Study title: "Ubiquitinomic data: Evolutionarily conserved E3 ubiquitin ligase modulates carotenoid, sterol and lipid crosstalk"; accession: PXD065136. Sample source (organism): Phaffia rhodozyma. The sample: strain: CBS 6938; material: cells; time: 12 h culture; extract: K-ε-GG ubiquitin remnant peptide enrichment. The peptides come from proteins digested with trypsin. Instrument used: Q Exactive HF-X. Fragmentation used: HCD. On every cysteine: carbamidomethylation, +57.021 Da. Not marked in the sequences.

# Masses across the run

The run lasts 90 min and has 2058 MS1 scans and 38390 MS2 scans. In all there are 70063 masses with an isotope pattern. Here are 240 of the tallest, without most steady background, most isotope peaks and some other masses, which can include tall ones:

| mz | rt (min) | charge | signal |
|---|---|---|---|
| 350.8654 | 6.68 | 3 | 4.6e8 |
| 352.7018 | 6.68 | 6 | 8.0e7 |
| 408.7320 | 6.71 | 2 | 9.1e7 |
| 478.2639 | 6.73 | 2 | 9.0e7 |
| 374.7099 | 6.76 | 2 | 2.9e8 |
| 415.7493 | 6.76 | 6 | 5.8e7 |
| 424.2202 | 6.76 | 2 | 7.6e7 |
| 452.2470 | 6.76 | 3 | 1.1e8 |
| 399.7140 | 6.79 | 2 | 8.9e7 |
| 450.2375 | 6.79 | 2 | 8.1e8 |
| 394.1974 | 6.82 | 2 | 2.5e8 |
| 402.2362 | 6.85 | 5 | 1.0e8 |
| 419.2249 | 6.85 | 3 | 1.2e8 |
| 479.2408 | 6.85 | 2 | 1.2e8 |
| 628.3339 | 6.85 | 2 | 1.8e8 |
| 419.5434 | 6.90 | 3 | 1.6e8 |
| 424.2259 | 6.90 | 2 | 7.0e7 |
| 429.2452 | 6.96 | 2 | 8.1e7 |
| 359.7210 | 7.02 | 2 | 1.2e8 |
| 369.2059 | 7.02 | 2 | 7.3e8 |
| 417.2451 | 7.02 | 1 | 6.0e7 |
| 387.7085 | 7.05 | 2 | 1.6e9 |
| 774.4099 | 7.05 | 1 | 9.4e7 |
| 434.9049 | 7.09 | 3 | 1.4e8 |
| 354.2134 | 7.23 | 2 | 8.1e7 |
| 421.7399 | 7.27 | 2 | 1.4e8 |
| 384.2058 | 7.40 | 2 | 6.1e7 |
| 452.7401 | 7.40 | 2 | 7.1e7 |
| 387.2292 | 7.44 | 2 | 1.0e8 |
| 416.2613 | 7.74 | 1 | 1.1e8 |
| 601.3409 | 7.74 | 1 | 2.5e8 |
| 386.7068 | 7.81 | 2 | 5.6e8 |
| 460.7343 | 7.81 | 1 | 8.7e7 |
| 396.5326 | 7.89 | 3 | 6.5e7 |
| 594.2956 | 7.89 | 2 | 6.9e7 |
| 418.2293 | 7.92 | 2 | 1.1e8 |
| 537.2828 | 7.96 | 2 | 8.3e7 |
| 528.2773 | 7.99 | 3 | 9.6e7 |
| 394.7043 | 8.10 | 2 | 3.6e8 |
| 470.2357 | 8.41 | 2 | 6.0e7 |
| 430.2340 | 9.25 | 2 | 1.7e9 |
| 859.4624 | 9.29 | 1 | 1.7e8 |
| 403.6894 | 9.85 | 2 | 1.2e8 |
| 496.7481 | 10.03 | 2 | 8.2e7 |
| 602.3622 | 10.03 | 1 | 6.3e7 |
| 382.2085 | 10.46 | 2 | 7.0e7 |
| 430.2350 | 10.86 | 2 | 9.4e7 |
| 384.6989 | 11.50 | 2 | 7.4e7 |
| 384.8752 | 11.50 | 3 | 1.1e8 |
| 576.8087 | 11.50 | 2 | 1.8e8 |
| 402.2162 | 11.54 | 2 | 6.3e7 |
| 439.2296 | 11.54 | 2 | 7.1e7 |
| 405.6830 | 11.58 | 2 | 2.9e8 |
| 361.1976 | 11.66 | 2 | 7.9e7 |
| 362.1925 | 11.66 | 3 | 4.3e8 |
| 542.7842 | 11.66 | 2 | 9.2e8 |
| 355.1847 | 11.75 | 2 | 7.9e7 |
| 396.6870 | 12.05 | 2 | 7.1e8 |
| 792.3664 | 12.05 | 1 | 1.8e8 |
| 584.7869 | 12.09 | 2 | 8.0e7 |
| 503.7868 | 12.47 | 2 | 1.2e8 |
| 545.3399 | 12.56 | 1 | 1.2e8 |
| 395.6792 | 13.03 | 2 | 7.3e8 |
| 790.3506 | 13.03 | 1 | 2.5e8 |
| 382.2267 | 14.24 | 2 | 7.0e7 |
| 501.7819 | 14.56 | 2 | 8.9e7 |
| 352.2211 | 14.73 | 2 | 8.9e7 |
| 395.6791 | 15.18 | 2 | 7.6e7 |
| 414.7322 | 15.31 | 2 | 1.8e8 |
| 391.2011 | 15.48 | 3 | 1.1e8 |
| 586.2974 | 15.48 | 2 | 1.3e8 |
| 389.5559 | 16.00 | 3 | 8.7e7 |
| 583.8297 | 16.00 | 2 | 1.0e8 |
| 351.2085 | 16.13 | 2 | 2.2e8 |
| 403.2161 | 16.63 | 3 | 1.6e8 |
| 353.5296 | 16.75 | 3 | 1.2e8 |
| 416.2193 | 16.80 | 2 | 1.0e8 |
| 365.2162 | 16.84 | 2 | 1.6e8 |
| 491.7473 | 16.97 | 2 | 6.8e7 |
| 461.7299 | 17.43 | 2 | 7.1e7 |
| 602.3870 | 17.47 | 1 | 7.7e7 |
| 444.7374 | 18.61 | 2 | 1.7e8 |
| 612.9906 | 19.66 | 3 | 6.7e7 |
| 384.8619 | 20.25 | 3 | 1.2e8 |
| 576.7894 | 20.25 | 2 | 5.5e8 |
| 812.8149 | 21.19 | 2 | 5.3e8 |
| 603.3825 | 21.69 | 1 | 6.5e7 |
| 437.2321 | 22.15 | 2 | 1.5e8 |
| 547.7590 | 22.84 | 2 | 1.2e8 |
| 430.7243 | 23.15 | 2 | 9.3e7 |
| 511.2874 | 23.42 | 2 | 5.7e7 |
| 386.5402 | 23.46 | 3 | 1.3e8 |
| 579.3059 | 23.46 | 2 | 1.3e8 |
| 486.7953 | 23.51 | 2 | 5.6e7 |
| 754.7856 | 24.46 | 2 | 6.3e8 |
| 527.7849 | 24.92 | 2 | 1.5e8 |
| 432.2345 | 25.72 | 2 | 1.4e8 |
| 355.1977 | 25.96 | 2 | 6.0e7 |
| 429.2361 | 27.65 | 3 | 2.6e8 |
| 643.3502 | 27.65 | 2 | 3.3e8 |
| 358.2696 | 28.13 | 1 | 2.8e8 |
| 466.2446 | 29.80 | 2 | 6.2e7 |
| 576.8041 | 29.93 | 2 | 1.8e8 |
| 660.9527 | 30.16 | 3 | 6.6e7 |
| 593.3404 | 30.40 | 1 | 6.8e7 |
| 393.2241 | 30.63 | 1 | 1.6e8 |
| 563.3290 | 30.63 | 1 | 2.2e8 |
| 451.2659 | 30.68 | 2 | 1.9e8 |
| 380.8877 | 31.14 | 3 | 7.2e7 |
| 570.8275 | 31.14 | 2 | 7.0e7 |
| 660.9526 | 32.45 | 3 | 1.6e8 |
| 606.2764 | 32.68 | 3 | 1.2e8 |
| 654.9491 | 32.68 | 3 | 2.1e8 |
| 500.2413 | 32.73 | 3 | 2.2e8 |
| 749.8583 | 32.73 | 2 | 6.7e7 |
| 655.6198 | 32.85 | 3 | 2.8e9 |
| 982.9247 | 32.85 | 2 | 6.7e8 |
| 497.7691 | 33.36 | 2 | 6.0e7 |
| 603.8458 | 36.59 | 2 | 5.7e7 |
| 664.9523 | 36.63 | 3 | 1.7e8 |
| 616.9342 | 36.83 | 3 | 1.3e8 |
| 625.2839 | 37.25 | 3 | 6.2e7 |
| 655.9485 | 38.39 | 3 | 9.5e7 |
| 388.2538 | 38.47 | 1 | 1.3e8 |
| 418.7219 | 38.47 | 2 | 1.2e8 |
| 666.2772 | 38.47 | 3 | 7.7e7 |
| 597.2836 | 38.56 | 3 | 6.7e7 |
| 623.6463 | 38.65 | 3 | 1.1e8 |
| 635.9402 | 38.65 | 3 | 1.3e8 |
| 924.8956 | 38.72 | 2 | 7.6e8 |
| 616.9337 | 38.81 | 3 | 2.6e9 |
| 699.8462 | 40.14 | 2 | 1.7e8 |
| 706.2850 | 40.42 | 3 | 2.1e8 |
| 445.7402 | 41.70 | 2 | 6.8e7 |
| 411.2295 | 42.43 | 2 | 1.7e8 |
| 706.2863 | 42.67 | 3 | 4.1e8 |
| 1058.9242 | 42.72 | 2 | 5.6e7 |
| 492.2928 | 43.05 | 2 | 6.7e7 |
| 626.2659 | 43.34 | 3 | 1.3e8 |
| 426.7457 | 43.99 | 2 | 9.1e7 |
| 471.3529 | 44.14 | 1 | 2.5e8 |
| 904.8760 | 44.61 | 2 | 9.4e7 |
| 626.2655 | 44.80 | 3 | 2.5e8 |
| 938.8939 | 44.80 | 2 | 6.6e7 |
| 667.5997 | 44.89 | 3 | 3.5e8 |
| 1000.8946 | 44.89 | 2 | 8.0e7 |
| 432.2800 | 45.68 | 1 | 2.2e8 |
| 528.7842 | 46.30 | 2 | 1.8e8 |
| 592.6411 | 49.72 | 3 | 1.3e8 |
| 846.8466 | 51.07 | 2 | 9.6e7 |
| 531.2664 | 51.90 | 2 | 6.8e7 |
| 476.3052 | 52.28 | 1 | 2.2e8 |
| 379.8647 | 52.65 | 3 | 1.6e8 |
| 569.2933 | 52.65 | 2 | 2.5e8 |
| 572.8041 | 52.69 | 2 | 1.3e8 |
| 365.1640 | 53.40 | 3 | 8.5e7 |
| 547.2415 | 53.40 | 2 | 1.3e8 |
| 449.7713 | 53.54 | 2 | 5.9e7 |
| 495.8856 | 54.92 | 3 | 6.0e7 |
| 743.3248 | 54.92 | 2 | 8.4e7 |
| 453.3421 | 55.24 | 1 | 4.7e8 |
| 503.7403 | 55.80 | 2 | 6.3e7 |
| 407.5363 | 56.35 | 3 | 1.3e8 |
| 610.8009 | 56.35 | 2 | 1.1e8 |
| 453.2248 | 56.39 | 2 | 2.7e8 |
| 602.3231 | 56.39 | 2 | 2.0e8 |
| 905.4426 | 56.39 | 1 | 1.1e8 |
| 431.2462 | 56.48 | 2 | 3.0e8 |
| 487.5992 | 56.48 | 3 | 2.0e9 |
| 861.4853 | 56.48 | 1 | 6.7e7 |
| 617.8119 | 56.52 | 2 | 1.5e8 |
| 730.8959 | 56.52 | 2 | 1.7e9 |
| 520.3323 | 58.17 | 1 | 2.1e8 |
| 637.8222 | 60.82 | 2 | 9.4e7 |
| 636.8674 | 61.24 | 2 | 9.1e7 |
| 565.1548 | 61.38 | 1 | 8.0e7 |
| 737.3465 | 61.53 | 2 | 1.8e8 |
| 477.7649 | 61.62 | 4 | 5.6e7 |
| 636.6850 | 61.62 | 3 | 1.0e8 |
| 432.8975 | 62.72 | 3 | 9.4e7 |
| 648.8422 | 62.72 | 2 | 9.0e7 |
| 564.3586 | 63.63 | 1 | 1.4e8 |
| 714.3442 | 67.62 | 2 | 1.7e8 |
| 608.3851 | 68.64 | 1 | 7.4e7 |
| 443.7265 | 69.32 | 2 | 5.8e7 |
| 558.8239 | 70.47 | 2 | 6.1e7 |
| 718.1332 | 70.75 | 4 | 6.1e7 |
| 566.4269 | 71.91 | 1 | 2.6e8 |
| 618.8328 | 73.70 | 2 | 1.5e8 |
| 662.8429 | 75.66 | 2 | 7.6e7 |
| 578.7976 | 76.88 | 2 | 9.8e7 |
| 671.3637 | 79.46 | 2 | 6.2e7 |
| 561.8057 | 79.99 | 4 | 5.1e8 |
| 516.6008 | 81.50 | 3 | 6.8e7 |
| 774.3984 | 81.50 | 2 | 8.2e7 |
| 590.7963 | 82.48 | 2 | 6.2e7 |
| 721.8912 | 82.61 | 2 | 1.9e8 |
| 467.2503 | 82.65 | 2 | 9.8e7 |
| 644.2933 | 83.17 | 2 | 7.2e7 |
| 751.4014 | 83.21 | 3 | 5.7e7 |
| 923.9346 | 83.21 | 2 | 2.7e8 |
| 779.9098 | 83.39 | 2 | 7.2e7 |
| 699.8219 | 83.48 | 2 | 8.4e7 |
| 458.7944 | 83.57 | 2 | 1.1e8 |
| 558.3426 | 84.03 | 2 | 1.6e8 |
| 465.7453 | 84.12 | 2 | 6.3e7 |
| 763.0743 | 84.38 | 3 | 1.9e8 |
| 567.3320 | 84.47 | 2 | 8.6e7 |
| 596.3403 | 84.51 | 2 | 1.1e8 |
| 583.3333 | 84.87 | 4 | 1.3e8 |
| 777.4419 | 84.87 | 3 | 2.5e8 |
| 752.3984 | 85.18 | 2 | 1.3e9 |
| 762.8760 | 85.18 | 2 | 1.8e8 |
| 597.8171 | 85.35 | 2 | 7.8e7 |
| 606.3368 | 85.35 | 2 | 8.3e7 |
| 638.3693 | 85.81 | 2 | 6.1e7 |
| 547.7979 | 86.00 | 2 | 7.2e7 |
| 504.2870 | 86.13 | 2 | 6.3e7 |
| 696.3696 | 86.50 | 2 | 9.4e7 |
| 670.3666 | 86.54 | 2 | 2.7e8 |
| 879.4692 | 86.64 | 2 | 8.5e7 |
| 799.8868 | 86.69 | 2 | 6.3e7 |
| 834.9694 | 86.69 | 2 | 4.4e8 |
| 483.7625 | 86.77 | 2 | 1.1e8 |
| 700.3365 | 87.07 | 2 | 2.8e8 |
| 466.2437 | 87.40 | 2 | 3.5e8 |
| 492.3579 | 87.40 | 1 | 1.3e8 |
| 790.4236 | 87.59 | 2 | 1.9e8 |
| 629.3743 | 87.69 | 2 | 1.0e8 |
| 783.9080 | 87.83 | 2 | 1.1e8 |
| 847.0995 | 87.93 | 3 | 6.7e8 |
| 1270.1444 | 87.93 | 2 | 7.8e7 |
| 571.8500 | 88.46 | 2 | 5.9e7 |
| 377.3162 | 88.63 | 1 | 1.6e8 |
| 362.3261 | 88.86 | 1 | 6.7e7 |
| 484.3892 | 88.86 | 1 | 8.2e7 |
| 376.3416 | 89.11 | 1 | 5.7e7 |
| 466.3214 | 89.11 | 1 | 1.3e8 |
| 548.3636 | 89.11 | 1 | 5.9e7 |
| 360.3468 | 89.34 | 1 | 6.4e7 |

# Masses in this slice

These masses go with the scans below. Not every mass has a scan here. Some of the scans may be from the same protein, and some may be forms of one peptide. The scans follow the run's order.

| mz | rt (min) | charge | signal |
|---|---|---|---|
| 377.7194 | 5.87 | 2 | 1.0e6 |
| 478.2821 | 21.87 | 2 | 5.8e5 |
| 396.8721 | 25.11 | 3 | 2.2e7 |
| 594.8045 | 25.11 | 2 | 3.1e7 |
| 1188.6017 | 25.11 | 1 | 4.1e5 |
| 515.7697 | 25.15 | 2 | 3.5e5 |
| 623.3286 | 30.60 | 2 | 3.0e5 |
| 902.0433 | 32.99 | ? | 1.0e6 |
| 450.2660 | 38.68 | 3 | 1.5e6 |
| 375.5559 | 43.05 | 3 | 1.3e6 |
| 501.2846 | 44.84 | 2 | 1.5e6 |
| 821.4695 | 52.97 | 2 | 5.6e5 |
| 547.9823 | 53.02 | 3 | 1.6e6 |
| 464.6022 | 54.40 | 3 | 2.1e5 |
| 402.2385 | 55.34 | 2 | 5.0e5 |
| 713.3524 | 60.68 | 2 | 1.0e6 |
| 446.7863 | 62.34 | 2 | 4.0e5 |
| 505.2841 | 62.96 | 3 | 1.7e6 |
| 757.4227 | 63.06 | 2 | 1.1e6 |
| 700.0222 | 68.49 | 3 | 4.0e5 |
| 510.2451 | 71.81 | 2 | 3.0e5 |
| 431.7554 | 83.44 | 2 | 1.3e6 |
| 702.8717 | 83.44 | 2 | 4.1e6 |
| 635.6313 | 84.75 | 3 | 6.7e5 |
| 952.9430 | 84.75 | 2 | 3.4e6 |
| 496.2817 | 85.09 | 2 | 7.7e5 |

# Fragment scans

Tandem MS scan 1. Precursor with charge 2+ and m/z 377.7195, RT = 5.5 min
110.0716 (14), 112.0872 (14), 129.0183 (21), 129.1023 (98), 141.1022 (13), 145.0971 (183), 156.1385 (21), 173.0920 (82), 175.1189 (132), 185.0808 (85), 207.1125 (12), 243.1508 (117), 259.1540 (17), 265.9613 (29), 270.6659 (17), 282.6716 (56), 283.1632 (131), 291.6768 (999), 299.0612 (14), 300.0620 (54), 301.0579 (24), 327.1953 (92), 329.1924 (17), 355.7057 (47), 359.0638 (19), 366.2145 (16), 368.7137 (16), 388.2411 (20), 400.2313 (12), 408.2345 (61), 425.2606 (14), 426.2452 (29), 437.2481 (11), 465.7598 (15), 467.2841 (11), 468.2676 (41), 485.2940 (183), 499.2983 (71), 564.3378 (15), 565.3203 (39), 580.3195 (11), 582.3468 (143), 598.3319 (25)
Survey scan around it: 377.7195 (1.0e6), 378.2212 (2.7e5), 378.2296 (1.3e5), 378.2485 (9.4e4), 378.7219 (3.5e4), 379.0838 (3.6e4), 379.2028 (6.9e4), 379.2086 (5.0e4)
Ions assigned:
ion	m/z
y1	175.1189
y3	388.2411
y4	485.2940
y4^2	243.1508
y5	582.3468
y5^2	291.6768
y6^2	327.1953
b2	173.0920
b6	580.3195
y4-18	467.2841
y4-17	468.2676
y5-17	565.3203
y5-17^2	283.1632
a2	145.0971
precursor-18^2	368.7137
int PPGR	408.2345
R-17 immonium	112.0872
Call: TAPPGRR
Match probability: 99%
From: Succinate--CoA ligase [ADP-forming] subunit alpha, mitochondrial (A0A0F7SM56, Phaffia rhodozyma)

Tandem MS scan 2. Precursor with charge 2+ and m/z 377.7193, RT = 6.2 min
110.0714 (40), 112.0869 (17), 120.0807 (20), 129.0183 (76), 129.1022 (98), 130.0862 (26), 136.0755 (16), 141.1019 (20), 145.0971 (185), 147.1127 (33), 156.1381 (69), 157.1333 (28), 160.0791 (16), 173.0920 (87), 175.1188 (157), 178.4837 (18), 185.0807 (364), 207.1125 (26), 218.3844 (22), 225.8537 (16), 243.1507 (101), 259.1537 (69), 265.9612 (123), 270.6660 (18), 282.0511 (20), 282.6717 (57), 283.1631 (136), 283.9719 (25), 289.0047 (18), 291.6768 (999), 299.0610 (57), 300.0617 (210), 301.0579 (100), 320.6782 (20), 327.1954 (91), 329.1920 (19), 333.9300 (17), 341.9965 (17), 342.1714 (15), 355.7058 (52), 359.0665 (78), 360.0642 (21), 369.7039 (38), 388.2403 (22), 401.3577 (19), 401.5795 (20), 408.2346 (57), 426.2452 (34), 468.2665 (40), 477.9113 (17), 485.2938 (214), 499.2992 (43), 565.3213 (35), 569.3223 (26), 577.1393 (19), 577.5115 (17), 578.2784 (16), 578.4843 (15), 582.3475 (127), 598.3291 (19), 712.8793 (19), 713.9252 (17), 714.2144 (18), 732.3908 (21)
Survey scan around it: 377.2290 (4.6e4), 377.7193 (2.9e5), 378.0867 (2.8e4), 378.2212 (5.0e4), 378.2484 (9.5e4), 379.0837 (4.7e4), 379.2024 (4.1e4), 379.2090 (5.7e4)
The same precursor as scan 1. Recurring here: scan 1's b2, y1, y3, y4, y4^2, y5, y5^2 and y6^2.
Ions assigned:
ion	m/z
y1	175.1188
y3	388.2403
y4	485.2938
y4^2	243.1507
y5	582.3475
y5^2	291.6768
y6^2	327.1954
b2	173.0920
y4-17	468.2665
y5-17	565.3213
y5-17^2	283.1631
a2	145.0971
int PPGR	408.2346
R-17 immonium	112.0869
Call: TAPPGRR
Match probability: 95%
From: Succinate--CoA ligase [ADP-forming] subunit alpha, mitochondrial (A0A0F7SM56, Phaffia rhodozyma)

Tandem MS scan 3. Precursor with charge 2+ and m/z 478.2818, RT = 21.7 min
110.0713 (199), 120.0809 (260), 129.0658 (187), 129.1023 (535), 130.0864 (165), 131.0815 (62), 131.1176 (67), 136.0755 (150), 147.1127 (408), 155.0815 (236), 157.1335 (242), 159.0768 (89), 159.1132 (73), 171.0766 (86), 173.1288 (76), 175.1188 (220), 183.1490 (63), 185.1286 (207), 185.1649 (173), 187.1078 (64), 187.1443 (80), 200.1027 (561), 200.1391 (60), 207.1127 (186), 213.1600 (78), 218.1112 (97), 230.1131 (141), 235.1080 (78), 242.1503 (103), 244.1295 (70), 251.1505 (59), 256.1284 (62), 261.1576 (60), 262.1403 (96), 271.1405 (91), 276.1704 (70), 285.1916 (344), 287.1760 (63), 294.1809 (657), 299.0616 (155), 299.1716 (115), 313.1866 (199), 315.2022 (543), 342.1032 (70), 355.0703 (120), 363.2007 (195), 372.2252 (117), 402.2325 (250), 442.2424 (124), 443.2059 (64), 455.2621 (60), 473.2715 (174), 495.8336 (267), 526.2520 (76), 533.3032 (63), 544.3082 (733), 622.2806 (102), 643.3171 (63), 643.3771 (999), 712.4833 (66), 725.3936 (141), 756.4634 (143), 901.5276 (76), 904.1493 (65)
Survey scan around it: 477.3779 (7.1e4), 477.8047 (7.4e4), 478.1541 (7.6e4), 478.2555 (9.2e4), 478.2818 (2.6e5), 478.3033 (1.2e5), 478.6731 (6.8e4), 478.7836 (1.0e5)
Ions assigned:
ion	m/z
y1	147.1127
y3	315.2022
y4	402.2325
y5	473.2715
y6	544.3082
y7	643.3771
y8	756.4634
b2	129.0658
b3	200.1027
b4	313.1866
y1-18	129.1023
y1-17	130.0864
y2-18	200.1391
y5-18	455.2621
a4	285.1916
int AAS	230.1131
int GAI	242.1503
int ASP	256.1284
Call: AGAIVAASPAK
Match probability: 99%
From: Succinate--CoA ligase [ADP-forming] subunit alpha, mitochondrial (A0A0F7SM56, Phaffia rhodozyma)

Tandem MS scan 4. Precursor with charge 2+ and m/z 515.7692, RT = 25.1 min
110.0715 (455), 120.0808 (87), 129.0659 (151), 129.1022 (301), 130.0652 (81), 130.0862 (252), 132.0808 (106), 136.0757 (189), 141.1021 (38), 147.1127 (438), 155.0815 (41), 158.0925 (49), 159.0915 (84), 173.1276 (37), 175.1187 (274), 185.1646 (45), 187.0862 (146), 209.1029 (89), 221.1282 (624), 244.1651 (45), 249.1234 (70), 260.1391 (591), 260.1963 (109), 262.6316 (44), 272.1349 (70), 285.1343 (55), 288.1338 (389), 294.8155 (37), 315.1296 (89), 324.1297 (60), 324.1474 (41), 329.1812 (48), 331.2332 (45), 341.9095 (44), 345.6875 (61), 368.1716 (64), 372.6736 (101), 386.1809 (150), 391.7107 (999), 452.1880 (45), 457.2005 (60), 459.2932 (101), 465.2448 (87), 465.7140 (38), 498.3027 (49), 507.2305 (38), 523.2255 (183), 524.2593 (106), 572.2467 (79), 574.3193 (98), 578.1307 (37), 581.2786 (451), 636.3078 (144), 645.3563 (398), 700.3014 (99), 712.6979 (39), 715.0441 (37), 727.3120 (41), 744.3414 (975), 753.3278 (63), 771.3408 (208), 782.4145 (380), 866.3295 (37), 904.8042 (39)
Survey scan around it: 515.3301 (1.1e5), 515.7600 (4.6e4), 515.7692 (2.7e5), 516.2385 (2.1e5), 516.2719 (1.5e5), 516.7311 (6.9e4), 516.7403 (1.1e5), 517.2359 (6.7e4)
Ions assigned:
ion	m/z
y1	147.1127
y2	260.1963
y3	331.2332
y4	459.2932
y5	574.3193
y6	645.3563
y7	782.4145
y7^2	391.7107
y8^2	465.2448
b2	249.1234
b3	386.1809
b5	572.2467
b6	700.3014
b7	771.3408
y1-18	129.1022
y1-17	130.0862
b3-18	368.1716
b7-18	753.3278
a2	221.1282
int HA	209.1029
int FH	285.1343
int ADQ	315.1296
int HAD	324.1297
int HADQ	452.1880
H immonium	110.0715
F immonium	120.0808
Call: TFHADQAIK
Match probability: 99%
From: Succinate--CoA ligase [ADP-forming] subunit alpha, mitochondrial (A0A0F7SM56, Phaffia rhodozyma)

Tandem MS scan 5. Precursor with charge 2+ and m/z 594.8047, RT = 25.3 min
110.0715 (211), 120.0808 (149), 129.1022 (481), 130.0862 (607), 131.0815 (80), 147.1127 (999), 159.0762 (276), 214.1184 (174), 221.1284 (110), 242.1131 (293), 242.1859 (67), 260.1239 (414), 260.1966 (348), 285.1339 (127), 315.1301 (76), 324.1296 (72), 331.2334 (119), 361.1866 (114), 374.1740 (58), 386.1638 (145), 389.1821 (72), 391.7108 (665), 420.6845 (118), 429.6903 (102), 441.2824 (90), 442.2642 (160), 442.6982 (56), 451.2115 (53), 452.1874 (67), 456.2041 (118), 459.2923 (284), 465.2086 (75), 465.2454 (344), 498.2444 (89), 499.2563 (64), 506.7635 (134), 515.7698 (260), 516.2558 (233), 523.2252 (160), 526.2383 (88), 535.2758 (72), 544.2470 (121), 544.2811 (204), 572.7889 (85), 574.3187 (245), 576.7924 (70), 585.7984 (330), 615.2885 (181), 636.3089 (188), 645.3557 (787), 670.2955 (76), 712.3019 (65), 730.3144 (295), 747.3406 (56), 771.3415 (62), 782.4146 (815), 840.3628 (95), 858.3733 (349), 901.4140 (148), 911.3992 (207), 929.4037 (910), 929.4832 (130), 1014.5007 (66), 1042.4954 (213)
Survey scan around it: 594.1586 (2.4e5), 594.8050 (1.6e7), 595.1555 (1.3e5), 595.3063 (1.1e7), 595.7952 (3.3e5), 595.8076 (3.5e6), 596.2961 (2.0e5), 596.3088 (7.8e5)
Relative to scan 4, the neutral mass is about 158.07 Da heavier. Shared peaks include scan 4's y2, y3, y4, y5, y6, y7, y7^2 and y8^2. Shifted by that mass: scan 4's b3 to 544.2470 (b5 here), b5 to 730.3144 (b7 here), b6 to 858.3733 (b8 here), b7 to 929.4037 (b9 here).
Ions assigned:
ion	m/z
y1	147.1127
y2	260.1966
y3	331.2334
y4	459.2923
y5	574.3187
y6	645.3557
y7	782.4146
y7^2	391.7108
y8	929.4832
y8^2	465.2454
y9^2	515.7698
y10^2	544.2811
b2	159.0762
b3	260.1239
b5	544.2470
b6	615.2885
b7	730.3144
b8	858.3733
b8^2	429.6903
b9	929.4037
b9^2	465.2086
b10	1042.4954
y1-18	129.1022
y1-17	130.0862
y2-18	242.1859
y4-18	441.2824
y4-17	442.2642
y9-18^2	506.7635
y10-18^2	535.2758
b3-18	242.1131
b4-18	389.1821
b5-18	526.2383
b7-18	712.3019
b8-18	840.3628
b8-18^2	420.6845
b9-18	911.3992
b9-18^2	456.2041
a2	131.0815
a5	516.2558
a9	901.4140
a10	1014.5007
precursor-18^2	585.7984
int FH	285.1339
int ADQ	315.1301
int HAD	324.1296
int ADQA	386.1638
int HADQ	452.1874
H immonium	110.0715
F immonium	120.0808
Call: TGTFHADQAIK
Match probability: 99%
From: Succinate--CoA ligase [ADP-forming] subunit alpha, mitochondrial (A0A0F7SM56, Phaffia rhodozyma)

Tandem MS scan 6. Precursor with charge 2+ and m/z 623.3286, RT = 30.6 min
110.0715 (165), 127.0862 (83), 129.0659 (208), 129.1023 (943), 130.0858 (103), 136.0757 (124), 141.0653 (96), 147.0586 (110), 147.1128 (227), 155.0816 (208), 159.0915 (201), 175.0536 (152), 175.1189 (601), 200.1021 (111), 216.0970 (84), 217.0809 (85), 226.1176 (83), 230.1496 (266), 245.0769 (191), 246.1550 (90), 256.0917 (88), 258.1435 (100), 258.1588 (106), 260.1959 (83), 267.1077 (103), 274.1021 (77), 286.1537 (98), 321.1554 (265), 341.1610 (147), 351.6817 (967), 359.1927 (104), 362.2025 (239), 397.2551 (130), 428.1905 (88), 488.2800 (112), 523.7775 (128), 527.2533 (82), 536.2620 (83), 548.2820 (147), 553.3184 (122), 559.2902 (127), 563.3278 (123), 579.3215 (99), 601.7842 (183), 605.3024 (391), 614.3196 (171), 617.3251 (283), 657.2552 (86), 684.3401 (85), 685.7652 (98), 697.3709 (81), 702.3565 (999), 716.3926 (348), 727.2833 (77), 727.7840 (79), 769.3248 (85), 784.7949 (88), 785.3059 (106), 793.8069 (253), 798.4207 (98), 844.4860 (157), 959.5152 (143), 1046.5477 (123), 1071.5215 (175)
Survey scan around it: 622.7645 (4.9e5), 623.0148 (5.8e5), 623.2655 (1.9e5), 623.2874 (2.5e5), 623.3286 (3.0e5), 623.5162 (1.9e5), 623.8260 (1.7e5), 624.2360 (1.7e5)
Ions assigned:
ion	m/z
y1	175.1189
y4	488.2800
y5	617.3251
y6	716.3926
y7	844.4860
y8	959.5152
y9	1046.5477
y9^2	523.7775
y10^2	559.2902
b2	129.0659
b3	200.1021
b11	1071.5215
b11^2	536.2620
y2-18	286.1537
precursor-18^2	614.3196
int ASD-18	256.0917
int ASD	274.1021
Call: GAASDKVEALER
Match probability: 99%
From: Succinate--CoA ligase [ADP-forming] subunit alpha, mitochondrial (A0A0F7SM56, Phaffia rhodozyma)

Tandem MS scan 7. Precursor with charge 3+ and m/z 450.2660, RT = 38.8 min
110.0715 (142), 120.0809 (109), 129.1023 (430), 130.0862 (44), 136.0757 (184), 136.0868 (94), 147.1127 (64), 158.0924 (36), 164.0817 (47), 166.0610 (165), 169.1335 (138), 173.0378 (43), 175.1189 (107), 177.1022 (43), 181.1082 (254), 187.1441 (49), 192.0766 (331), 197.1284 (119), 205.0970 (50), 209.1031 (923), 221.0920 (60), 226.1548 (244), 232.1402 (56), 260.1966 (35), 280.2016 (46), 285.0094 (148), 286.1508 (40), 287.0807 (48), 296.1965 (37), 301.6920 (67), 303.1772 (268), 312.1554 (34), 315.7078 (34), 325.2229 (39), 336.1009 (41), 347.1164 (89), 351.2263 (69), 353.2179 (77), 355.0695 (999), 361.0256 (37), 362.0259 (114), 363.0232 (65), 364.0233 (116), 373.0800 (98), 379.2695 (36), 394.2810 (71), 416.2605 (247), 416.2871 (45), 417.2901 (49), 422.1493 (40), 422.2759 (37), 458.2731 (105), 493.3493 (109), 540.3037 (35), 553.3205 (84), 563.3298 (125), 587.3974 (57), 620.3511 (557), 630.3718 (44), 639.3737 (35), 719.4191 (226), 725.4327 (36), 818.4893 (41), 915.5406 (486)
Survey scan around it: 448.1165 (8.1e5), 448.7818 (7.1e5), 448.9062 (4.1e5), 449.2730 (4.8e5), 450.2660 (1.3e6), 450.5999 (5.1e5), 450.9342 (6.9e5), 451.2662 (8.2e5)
Ions assigned:
ion	m/z
y1	175.1189
y2	232.1402
y3	303.1772
y4	416.2605
y5	563.3298
y6	620.3511
y7	719.4191
y8	818.4893
y9	915.5406
y9^2	458.2731
y12^2	639.3737
b2	209.1031
b6	630.3718
y1-17	158.0924
y3-17	286.1508
a2	181.1082
int PV-28	169.1335
int GF-28	177.1022
int PV	197.1284
int GF	205.0970
int PK	226.1548
int PVV	296.1965
int KPV	325.2229
int PVVG	353.2179
int PKPV	422.2759
H immonium	110.0715
F immonium	120.0809
Call: AHPKPVVGFIAGR
Match probability: 99%
From: Succinate--CoA ligase [ADP-forming] subunit alpha, mitochondrial (A0A0F7SM56, Phaffia rhodozyma)

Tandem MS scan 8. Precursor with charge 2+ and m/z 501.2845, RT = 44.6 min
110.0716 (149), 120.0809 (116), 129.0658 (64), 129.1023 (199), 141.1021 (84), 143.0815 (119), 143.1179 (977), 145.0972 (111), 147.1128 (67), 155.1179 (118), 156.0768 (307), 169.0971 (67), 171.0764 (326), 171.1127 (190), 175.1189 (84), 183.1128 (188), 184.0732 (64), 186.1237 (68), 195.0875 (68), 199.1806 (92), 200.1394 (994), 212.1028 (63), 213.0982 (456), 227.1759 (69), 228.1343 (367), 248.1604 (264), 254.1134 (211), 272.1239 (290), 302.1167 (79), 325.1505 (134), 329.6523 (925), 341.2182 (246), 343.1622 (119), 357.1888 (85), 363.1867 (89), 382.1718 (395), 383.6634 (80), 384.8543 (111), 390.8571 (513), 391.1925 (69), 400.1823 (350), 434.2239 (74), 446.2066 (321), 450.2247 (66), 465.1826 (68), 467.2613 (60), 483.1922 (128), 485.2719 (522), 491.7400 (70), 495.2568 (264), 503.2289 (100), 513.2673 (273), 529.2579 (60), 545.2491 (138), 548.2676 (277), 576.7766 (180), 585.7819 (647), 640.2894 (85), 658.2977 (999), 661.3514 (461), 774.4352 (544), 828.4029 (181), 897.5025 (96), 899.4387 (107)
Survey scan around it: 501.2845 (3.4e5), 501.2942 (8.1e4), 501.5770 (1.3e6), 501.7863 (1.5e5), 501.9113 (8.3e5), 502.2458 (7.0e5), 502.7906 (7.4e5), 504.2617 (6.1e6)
Ions assigned:
ion	m/z
y1	147.1128
y2	248.1604
y3	363.1867
y4	434.2239
y5	548.2676
y6	661.3514
y7	774.4352
b2	228.1343
b3	341.2182
y1-18	129.1023
a2	200.1394
Call: NLLINADTK
Match probability: 99%
From: Succinate--CoA ligase [ADP-forming] subunit alpha, mitochondrial (A0A0F7SM56, Phaffia rhodozyma)

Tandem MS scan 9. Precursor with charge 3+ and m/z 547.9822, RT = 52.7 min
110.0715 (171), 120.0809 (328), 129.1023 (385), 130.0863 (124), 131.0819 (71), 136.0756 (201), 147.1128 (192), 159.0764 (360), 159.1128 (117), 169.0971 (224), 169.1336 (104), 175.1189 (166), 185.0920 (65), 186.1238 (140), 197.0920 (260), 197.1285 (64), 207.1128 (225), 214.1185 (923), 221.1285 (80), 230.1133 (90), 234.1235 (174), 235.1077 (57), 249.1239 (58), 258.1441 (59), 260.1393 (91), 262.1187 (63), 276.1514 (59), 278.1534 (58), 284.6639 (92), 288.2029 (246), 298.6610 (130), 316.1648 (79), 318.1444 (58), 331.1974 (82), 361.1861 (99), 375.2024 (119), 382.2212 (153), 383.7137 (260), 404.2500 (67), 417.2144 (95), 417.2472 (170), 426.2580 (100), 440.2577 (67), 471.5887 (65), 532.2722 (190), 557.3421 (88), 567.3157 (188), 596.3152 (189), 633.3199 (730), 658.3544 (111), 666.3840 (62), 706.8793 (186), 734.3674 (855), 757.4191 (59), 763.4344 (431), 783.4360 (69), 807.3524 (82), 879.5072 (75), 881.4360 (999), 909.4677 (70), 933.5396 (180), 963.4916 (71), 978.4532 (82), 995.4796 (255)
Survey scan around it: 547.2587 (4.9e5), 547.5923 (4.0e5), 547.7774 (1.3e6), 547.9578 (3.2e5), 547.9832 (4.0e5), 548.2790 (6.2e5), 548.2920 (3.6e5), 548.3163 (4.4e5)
Ions assigned:
ion	m/z
y1	147.1128
y4	404.2500
y5	567.3157
y6	666.3840
y7	763.4344
y7^2	382.2212
y9	933.5396
y15^2	757.4191
b6	596.3152
b6^2	298.6610
b8^2	383.7137
b9	879.5072
b9^2	440.2577
y1-18	129.1023
y1-17	130.0863
b3-18^2	120.0809
b5-18^2	221.1285
b8-17^2	375.2024
int AGT	230.1133
int GTV	258.1441
int PVYG	417.2144
H immonium	110.0715
Y immonium	136.0756
Call: KAGTTHLGLPVYGTVK
Match probability: 99%
From: Succinate--CoA ligase [ADP-forming] subunit alpha, mitochondrial (A0A0F7SM56, Phaffia rhodozyma)

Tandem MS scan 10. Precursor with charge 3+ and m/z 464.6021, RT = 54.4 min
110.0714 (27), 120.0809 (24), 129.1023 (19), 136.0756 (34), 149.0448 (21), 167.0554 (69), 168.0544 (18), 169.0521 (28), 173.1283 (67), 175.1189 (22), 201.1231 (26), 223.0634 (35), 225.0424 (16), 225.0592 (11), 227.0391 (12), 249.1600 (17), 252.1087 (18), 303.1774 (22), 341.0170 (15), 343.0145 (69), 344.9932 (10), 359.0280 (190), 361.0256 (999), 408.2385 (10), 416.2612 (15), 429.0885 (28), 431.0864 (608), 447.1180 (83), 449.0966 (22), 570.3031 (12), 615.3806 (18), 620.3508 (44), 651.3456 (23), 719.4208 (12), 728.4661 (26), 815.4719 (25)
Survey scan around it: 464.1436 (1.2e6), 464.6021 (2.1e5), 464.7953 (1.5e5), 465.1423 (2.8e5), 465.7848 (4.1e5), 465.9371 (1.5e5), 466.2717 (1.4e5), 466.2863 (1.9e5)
Against scan 7, this peptide measures about 43.01 Da heavier. Recurring here: that scan's y1, y3, y4, y6 and y7.
Ions assigned:
ion	m/z
y1	175.1189
y3	303.1774
y4	416.2612
y6	620.3508
y7	719.4208
H immonium	110.0714
F immonium	120.0809
Call: HPK[GG]PVVGFIAGR
Match probability: 75%
From: Succinate--CoA ligase [ADP-forming] subunit alpha, mitochondrial (A0A0F7SM56, Phaffia rhodozyma), if the peptide is right

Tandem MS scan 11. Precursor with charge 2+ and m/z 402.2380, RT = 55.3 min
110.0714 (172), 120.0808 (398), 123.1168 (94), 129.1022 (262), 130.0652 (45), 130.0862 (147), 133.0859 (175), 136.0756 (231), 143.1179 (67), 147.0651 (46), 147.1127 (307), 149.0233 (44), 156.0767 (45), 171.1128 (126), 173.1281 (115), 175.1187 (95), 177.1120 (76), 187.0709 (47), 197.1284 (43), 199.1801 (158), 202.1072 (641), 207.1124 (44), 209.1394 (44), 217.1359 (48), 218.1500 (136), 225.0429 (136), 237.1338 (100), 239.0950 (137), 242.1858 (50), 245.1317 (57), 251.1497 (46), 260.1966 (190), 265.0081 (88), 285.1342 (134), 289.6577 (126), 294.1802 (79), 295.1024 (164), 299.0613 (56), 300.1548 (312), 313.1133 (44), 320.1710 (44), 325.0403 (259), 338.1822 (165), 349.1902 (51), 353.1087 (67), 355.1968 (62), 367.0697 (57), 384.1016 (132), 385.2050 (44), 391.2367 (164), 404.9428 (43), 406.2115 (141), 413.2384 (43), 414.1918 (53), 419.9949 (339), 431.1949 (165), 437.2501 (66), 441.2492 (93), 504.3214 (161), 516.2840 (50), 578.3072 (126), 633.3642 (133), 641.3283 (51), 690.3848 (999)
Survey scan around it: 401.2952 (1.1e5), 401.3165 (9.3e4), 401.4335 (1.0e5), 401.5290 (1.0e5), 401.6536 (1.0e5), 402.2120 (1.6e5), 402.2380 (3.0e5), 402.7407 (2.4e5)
Ions assigned:
ion	m/z
y1	147.1127
y2	260.1966
y3	391.2367
y4	504.3214
y5	633.3642
y6	690.3848
b2	171.1128
b3	300.1548
b4	413.2384
y1-18	129.1022
y1-17	130.0862
y2-18	242.1858
a2	143.1179
int GELM	431.1949
Call: IGELMLK
Match probability: 99%
From: Succinate--CoA ligase [ADP-forming] subunit alpha, mitochondrial (A0A0F7SM56, Phaffia rhodozyma)

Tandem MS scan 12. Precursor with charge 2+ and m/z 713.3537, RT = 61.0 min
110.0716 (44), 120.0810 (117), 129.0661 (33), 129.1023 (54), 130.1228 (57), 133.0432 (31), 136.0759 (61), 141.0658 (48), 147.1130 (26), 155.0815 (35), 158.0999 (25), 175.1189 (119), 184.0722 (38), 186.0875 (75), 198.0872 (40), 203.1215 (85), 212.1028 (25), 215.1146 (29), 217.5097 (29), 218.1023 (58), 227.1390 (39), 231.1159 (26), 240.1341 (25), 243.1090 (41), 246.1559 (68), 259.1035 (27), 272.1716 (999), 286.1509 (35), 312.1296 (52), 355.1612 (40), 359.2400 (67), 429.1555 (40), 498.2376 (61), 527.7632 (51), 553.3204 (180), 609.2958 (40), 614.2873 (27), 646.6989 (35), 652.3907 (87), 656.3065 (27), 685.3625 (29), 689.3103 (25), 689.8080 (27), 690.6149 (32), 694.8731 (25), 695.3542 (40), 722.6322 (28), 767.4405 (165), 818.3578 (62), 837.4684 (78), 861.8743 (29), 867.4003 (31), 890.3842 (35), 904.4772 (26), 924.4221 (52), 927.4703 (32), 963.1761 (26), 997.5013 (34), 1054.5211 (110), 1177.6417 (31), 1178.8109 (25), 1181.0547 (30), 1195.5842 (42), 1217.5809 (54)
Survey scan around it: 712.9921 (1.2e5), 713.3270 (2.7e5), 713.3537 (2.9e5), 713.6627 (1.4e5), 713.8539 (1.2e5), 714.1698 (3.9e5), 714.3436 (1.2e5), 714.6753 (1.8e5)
Ions assigned:
ion	m/z
y1	175.1189
y2	272.1716
y7	767.4405
y8	927.4703
y11	1195.5842
b2	231.1159
a2	203.1215
int GPNC	429.1555
C(cam) immonium	133.0432
Call: MVGPNCPGIIDPR
Match probability: 90%
From: Succinate--CoA ligase [ADP-forming] subunit alpha, mitochondrial (A0A0F7SM56, Phaffia rhodozyma)

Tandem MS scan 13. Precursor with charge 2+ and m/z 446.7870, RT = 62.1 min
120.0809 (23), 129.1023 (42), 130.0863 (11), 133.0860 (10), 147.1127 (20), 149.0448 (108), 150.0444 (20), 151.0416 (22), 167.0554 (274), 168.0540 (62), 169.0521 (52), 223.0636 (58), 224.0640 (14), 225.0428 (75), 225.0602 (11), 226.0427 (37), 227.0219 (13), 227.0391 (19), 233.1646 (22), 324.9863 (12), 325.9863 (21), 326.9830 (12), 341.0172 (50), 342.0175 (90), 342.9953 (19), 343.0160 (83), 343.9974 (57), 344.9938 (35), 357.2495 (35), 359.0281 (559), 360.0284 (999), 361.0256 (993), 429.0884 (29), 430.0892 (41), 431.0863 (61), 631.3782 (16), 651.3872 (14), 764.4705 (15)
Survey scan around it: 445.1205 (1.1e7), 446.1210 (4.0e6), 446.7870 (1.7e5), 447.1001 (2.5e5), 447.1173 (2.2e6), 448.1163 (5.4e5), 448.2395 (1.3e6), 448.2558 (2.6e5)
Ions assigned:
ion	m/z
y1	147.1127
y3	357.2495
y5	651.3872
y6	764.4705
y1-18	129.1023
y1-17	130.0863
F immonium	120.0809
Call: KIFFPLK
Match probability: 90%
From: Ammonium-dependent carbamoyl phosphate synthetase (A0A0F7ST74, Phaffia rhodozyma)

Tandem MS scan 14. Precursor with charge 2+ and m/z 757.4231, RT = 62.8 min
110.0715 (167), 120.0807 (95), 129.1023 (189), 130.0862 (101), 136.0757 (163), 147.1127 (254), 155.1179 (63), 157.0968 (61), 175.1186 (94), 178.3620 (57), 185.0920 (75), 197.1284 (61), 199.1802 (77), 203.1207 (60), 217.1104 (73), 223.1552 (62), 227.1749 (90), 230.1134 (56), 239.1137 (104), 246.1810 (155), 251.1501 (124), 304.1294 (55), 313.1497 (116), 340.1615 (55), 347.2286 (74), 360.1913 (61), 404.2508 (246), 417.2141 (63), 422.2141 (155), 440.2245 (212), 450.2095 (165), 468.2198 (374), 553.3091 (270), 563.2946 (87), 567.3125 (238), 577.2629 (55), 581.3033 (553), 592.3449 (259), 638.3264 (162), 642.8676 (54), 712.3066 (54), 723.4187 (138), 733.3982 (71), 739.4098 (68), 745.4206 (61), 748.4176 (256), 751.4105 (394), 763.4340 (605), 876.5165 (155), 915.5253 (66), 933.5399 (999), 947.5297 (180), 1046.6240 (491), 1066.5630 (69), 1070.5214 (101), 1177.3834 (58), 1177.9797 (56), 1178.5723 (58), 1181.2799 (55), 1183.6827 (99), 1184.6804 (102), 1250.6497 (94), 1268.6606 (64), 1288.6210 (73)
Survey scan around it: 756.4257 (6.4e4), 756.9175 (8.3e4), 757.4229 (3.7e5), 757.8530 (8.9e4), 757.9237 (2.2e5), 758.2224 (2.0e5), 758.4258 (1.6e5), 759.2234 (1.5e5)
Compared with scan 9, this peptide measures about 128.09 Da lighter. The peaks in common include that scan's y1, y4, y5, y7 and y9. Moved by the same mass: that scan's b6 to 468.2198 (b5 here), b9 to 751.4105 (b8 here).
Ions assigned:
ion	m/z
y1	147.1127
y2	246.1810
y3	347.2286
y4	404.2508
y5	567.3125
y7	763.4340
y8	876.5165
y9	933.5399
y10	1046.6240
y11	1183.6827
y11^2	592.3449
y12^2	642.8676
b3	230.1134
b5	468.2198
b6	581.3033
b7	638.3264
b8	751.4105
b10	947.5297
b13	1268.6606
y1-18	129.1023
y1-17	130.0862
y7-18	745.4206
y9-18	915.5253
b4-18	313.1497
b5-18	450.2095
b6-18	563.2946
b8-18	733.3982
b13-18	1250.6497
a5	440.2245
a6	553.3091
a8	723.4187
precursor-18^2	748.4176
int PV	197.1284
int HL-28	223.1552
int TH	239.1137
int HL	251.1501
int TTH	340.1615
int PVY	360.1913
int PVYG	417.2141
H immonium	110.0715
Y immonium	136.0757
y11 13C	1184.6804
Call: AGTTHLGLPVYGTVK
Match probability: 99%
From: Succinate--CoA ligase [ADP-forming] subunit alpha, mitochondrial (A0A0F7SM56, Phaffia rhodozyma)

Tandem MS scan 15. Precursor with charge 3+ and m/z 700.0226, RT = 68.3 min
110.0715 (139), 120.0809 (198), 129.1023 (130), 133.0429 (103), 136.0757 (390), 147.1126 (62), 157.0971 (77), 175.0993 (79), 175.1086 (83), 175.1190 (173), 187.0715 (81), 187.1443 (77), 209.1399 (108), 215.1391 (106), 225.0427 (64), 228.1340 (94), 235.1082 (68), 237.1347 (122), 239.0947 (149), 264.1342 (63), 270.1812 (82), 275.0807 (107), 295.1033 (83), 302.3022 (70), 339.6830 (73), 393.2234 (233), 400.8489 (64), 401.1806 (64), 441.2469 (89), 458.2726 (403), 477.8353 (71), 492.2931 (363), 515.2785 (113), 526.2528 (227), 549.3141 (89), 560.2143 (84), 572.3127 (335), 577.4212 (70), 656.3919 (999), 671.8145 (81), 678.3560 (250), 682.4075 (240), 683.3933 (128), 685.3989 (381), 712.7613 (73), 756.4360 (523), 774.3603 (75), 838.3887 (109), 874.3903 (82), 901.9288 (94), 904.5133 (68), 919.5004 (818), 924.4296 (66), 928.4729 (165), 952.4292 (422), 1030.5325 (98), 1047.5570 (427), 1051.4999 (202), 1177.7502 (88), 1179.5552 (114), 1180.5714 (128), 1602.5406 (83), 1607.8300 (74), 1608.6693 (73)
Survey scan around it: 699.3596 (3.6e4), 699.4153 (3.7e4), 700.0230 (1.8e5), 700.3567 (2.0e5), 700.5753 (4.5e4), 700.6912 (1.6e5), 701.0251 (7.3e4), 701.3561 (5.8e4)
Ions assigned:
ion	m/z
y1	175.1190
y4	458.2726
y5	572.3127
y6	685.3989
y7	756.4360
y8	919.5004
y9	1047.5570
b2	237.1347
b4	393.2234
b5	492.2931
b6	549.3141
b7	678.3560
b7^2	339.6830
b8	838.3887
b9	952.4292
b10	1051.4999
b10^2	526.2528
b11	1179.5552
b12^2	671.8145
y4-17	441.2469
y9-17	1030.5325
y9-18^2	515.2785
a2	209.1399
a9	924.4296
int VG-28	129.1023
int VG	157.0971
int GE	187.0715
int VQ	228.1340
int YA	235.1082
int CN	275.0807
H immonium	110.0715
C(cam) immonium	133.0429
Y immonium	136.0757
Call: HVGVVGECNVQYALNPVSR
Match probability: 99%
From: Ammonium-dependent carbamoyl phosphate synthetase (A0A0F7ST74, Phaffia rhodozyma)

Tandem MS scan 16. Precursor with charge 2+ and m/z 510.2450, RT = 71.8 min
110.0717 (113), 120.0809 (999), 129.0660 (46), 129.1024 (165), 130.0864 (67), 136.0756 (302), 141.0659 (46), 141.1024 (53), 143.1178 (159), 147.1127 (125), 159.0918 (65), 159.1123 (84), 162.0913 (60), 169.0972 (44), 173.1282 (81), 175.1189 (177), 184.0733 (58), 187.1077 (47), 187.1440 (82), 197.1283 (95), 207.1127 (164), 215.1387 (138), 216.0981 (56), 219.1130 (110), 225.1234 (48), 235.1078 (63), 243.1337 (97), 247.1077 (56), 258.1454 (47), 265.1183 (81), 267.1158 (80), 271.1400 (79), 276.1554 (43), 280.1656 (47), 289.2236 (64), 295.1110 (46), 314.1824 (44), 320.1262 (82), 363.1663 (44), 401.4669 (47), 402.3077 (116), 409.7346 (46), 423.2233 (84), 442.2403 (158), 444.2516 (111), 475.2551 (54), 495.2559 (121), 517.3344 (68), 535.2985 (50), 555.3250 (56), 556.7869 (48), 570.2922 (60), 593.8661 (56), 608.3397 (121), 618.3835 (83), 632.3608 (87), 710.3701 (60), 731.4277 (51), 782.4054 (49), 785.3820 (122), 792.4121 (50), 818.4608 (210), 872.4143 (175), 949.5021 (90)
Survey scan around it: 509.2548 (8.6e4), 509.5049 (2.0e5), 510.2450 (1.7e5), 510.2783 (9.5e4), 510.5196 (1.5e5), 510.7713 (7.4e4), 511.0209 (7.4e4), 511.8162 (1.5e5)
Ions assigned:
ion	m/z
y1	147.1127
y2	276.1554
y3	423.2233
y4	570.2922
y6	785.3820
y7	872.4143
b2	235.1078
y1-18	129.1024
y1-17	130.0864
y2-18	258.1454
a2	207.1127
int TNF	363.1663
F immonium	120.0809
Call: FSTNFFEK
Match probability: 99%
From: tRNA (guanine-N(7)-)-methyltransferase (TRM8, A0A0F7SMJ9, Phaffia rhodozyma)

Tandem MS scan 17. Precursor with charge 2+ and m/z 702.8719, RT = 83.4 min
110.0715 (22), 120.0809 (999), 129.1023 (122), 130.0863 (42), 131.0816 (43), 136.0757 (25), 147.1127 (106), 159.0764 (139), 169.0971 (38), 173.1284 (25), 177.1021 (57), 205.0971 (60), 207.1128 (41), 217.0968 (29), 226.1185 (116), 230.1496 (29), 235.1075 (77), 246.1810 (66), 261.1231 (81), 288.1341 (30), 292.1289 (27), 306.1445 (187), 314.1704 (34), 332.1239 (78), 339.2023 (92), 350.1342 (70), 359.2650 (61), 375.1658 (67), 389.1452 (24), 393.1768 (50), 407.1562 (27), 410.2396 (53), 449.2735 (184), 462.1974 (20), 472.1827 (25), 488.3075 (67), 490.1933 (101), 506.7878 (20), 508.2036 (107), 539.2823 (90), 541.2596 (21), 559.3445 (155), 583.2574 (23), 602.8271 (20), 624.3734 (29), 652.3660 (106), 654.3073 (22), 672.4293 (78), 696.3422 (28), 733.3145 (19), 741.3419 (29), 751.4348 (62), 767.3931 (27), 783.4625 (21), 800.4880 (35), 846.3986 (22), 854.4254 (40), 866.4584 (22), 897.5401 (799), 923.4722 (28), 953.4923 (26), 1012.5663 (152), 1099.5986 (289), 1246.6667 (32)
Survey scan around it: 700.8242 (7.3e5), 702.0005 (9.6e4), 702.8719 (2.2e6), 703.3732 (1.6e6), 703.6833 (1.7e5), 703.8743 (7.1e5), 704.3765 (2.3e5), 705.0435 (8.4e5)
Ions assigned:
ion	m/z
y1	147.1127
y2	246.1810
y3	359.2650
y4	488.3075
y5	559.3445
y6	672.4293
y7	800.4880
y8	897.5401
y8^2	449.2735
y9	1012.5663
y9^2	506.7878
y10	1099.5986
y11	1246.6667
b2	159.0764
b3	306.1445
b4	393.1768
b5	508.2036
b7	733.3145
b8	846.3986
y1-18	129.1023
y1-17	130.0863
y7-17	783.4625
b3-18	288.1341
b4-18	375.1658
b5-18	490.1933
a2	131.0816
int GF-28	177.1021
int GF	205.0971
int FS-28	207.1128
int FS-18	217.0968
int PQ	226.1185
int FS	235.1075
int GFS	292.1289
int IAE	314.1704
int FSD-18	332.1239
int PQI	339.2023
int FSD	350.1342
int GFSD	407.1562
int PQIA	410.2396
int PQIAE	539.2823
int PQIAEL	652.3660
F immonium	120.0809
Call: TGFSDPQIAELVK
Match probability: 99%
From: Ammonium-dependent carbamoyl phosphate synthetase (A0A0F7ST74, Phaffia rhodozyma)

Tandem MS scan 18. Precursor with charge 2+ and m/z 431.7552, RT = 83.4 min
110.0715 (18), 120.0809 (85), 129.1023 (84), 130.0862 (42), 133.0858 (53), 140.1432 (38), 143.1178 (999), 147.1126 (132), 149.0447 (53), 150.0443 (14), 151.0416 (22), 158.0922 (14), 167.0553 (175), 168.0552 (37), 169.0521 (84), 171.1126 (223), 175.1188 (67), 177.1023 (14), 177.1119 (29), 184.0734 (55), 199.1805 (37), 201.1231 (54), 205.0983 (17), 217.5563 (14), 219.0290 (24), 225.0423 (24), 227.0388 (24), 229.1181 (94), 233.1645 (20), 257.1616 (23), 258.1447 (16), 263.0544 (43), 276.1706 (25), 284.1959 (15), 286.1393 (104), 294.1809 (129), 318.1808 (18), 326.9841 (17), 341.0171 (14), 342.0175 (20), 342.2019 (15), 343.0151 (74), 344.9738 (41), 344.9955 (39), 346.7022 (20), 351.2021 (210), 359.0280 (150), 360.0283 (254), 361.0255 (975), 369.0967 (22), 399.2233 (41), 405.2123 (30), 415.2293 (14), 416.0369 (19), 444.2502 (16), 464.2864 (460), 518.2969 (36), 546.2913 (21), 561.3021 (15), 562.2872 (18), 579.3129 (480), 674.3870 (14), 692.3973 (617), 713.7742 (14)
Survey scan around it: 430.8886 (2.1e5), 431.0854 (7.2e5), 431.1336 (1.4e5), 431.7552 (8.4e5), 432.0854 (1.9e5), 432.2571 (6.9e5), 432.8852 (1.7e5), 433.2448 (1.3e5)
Ions assigned:
ion	m/z
y1	147.1126
y2	294.1809
y3	351.2021
y4	464.2864
y5	579.3129
y6	692.3973
y6^2	346.7022
b2	171.1126
b3	284.1959
b4	399.2233
y1-18	129.1023
y1-17	130.0862
y2-18	276.1706
y5-18	561.3021
y5-17	562.2872
y6-18	674.3870
a2	143.1178
int GF-28	177.1023
int ID-28	201.1231
int GF	205.0983
int ID	229.1181
int DLG	286.1393
int LGF	318.1808
int LID	342.2019
F immonium	120.0809
Call: GLIDLGFK
Match probability: 99%
From: Ammonium-dependent carbamoyl phosphate synthetase (A0A0F7ST74, Phaffia rhodozyma)

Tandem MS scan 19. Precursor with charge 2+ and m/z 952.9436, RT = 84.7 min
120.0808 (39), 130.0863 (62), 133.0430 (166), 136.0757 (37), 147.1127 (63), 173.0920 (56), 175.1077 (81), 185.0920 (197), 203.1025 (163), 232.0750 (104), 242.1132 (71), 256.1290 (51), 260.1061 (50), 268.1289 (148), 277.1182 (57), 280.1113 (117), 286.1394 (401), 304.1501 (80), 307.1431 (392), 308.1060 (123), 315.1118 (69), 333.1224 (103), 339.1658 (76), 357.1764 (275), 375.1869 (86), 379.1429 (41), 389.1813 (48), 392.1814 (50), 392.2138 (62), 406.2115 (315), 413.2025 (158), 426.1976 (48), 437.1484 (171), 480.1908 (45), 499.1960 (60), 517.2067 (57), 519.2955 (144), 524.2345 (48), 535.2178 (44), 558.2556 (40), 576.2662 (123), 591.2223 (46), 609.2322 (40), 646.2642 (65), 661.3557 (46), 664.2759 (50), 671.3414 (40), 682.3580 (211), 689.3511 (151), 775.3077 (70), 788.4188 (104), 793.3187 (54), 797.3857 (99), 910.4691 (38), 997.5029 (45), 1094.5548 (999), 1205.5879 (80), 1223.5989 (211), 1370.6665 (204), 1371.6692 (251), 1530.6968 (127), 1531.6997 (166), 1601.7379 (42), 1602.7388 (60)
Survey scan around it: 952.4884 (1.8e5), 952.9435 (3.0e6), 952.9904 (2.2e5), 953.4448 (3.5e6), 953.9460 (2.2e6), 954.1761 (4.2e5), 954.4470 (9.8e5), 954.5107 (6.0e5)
Ions assigned:
ion	m/z
y1	147.1127
y2	307.1431
y3	406.2115
y4	519.2955
y5	682.3580
y6	797.3857
y7	910.4691
y8	997.5029
y9	1094.5548
y10	1223.5989
y11	1370.6665
y12	1530.6968
y13	1601.7379
b2	203.1025
b3	304.1501
b4	375.1869
b5	535.2178
y1-17	130.0863
y3-17	389.1813
y10-18	1205.5879
b2-18	185.0920
b3-18	286.1394
b4-18	357.1764
b5-18	517.2067
b6-18	664.2759
b7-18	793.3187
a2	175.1077
int TA	173.0920
int AC	232.0750
int VC	260.1061
int FE	277.1182
int CF-28	280.1113
int CF	308.1060
int TAC-18	315.1118
int TAC	333.1224
int ACF	379.1429
int LDY	392.1814
int PSLD	413.2025
int CFE	437.1484
int TACF	480.1908
int PSLDY	576.2662
int PSLDYI	689.3511
F immonium	120.0808
C(cam) immonium	133.0430
Y immonium	136.0757
y11 13C	1371.6692
y12 13C	1531.6997
y13 13C	1602.7388
Call: TTTACFEPSLDYIVCK
Match probability: 99%
From: Ammonium-dependent carbamoyl phosphate synthetase (A0A0F7ST74, Phaffia rhodozyma)

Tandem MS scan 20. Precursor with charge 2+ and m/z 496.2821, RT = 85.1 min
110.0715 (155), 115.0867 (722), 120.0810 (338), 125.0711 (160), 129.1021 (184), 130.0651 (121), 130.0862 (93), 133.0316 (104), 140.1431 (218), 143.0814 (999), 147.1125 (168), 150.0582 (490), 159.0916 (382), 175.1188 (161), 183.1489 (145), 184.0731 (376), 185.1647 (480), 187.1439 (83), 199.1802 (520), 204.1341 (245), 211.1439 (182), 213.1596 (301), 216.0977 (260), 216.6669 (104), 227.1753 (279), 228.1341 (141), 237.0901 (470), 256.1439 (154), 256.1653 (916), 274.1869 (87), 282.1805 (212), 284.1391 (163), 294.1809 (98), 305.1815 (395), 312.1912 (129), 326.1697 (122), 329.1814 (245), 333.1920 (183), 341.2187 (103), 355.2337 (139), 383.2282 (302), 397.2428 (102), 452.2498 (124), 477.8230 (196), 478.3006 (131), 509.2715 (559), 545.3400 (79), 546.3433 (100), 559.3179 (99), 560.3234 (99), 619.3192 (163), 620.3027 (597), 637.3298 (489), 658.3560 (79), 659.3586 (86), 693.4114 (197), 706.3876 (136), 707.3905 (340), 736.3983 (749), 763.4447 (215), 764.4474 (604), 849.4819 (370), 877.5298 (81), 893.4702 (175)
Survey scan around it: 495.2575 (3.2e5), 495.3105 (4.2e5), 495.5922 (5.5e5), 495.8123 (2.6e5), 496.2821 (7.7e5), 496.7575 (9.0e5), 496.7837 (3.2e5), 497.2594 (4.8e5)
Ions assigned:
ion	m/z
y1	147.1125
y2	204.1341
y3	305.1815
y4	452.2498
y5	509.2715
y6	637.3298
y7	736.3983
y8	849.4819
b1	143.0814
b2	256.1653
b3	355.2337
y1-18	129.1021
y1-17	130.0862
y6-18	619.3192
y6-17	620.3027
a1	115.0867
int LV-28	185.1647
int LV	213.1596
int VQ	228.1341
int LVQ	341.2187
F immonium	120.0810
Call: [Carbamyl]-VLVQGFTGK
Match probability: 90%
From: Succinate--CoA ligase [ADP-forming] subunit alpha, mitochondrial (A0A0F7SM56, Phaffia rhodozyma)

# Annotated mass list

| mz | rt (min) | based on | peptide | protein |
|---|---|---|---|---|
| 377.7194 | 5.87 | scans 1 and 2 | TAPPGRR | Succinate--CoA ligase [ADP-forming] subunit alpha, mitochondrial (A0A0F7SM56) |
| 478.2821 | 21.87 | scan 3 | AGAIVAASPAK | Succinate--CoA ligase [ADP-forming] subunit alpha, mitochondrial (A0A0F7SM56) |
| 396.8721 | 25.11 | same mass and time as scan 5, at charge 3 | TGTFHADQAIK | Succinate--CoA ligase [ADP-forming] subunit alpha, mitochondrial (A0A0F7SM56) |
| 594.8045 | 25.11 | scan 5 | TGTFHADQAIK | Succinate--CoA ligase [ADP-forming] subunit alpha, mitochondrial (A0A0F7SM56) |
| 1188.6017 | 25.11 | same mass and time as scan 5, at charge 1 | TGTFHADQAIK | Succinate--CoA ligase [ADP-forming] subunit alpha, mitochondrial (A0A0F7SM56) |
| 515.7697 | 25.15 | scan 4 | TFHADQAIK | Succinate--CoA ligase [ADP-forming] subunit alpha, mitochondrial (A0A0F7SM56) |
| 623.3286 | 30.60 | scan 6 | GAASDKVEALER | Succinate--CoA ligase [ADP-forming] subunit alpha, mitochondrial (A0A0F7SM56) |
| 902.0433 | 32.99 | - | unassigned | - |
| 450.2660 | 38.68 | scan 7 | AHPKPVVGFIAGR | Succinate--CoA ligase [ADP-forming] subunit alpha, mitochondrial (A0A0F7SM56) |
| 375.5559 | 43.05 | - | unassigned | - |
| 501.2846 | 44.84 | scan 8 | NLLINADTK | Succinate--CoA ligase [ADP-forming] subunit alpha, mitochondrial (A0A0F7SM56) |
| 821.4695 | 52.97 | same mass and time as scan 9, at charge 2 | KAGTTHLGLPVYGTVK | Succinate--CoA ligase [ADP-forming] subunit alpha, mitochondrial (A0A0F7SM56) |
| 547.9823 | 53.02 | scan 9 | KAGTTHLGLPVYGTVK | Succinate--CoA ligase [ADP-forming] subunit alpha, mitochondrial (A0A0F7SM56) |
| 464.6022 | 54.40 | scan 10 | HPK[GG]PVVGFIAGR (uncertain) | Succinate--CoA ligase [ADP-forming] subunit alpha, mitochondrial (A0A0F7SM56), if the peptide is right |
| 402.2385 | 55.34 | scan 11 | IGELMLK | Succinate--CoA ligase [ADP-forming] subunit alpha, mitochondrial (A0A0F7SM56) |
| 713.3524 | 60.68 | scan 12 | MVGPNCPGIIDPR | Succinate--CoA ligase [ADP-forming] subunit alpha, mitochondrial (A0A0F7SM56) |
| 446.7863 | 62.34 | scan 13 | KIFFPLK | Ammonium-dependent carbamoyl phosphate synthetase (A0A0F7ST74) |
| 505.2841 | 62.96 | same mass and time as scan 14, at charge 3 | AGTTHLGLPVYGTVK | Succinate--CoA ligase [ADP-forming] subunit alpha, mitochondrial (A0A0F7SM56) |
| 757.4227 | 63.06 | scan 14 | AGTTHLGLPVYGTVK | Succinate--CoA ligase [ADP-forming] subunit alpha, mitochondrial (A0A0F7SM56) |
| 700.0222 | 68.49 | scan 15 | HVGVVGECNVQYALNPVSR | Ammonium-dependent carbamoyl phosphate synthetase (A0A0F7ST74) |
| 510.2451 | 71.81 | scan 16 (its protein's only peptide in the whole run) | FSTNFFEK | TRM8 (rests on one peptide) |
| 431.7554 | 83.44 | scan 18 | GLIDLGFK | Ammonium-dependent carbamoyl phosphate synthetase (A0A0F7ST74) |
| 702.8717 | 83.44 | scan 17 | TGFSDPQIAELVK | Ammonium-dependent carbamoyl phosphate synthetase (A0A0F7ST74) |
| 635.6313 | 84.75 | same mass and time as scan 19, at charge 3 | TTTACFEPSLDYIVCK | Ammonium-dependent carbamoyl phosphate synthetase (A0A0F7ST74) |
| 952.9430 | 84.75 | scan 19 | TTTACFEPSLDYIVCK | Ammonium-dependent carbamoyl phosphate synthetase (A0A0F7ST74) |
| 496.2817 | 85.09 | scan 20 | [Carbamyl]-VLVQGFTGK | Succinate--CoA ligase [ADP-forming] subunit alpha, mitochondrial (A0A0F7SM56) |

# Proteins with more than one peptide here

- Scans 1, 2, 3, 4, 5, 6, 7, 8, 9, 11, 12, 14 and 20: 12 peptides of Succinate--CoA ligase [ADP-forming] subunit alpha, mitochondrial (A0A0F7SM56, Phaffia rhodozyma). These scans cover residues 32-60, 73-88, 150-162, 261-280 and 293-322 of its 330 residues. Scan 10 may belong here too.
- Scans 13, 15, 17, 18 and 19: 5 peptides of Ammonium-dependent carbamoyl phosphate synthetase (A0A0F7ST74, Phaffia rhodozyma). These scans cover residues 343-361, 410-425, 557-569, 1031-1038 and 1060-1066 of its 1158 residues.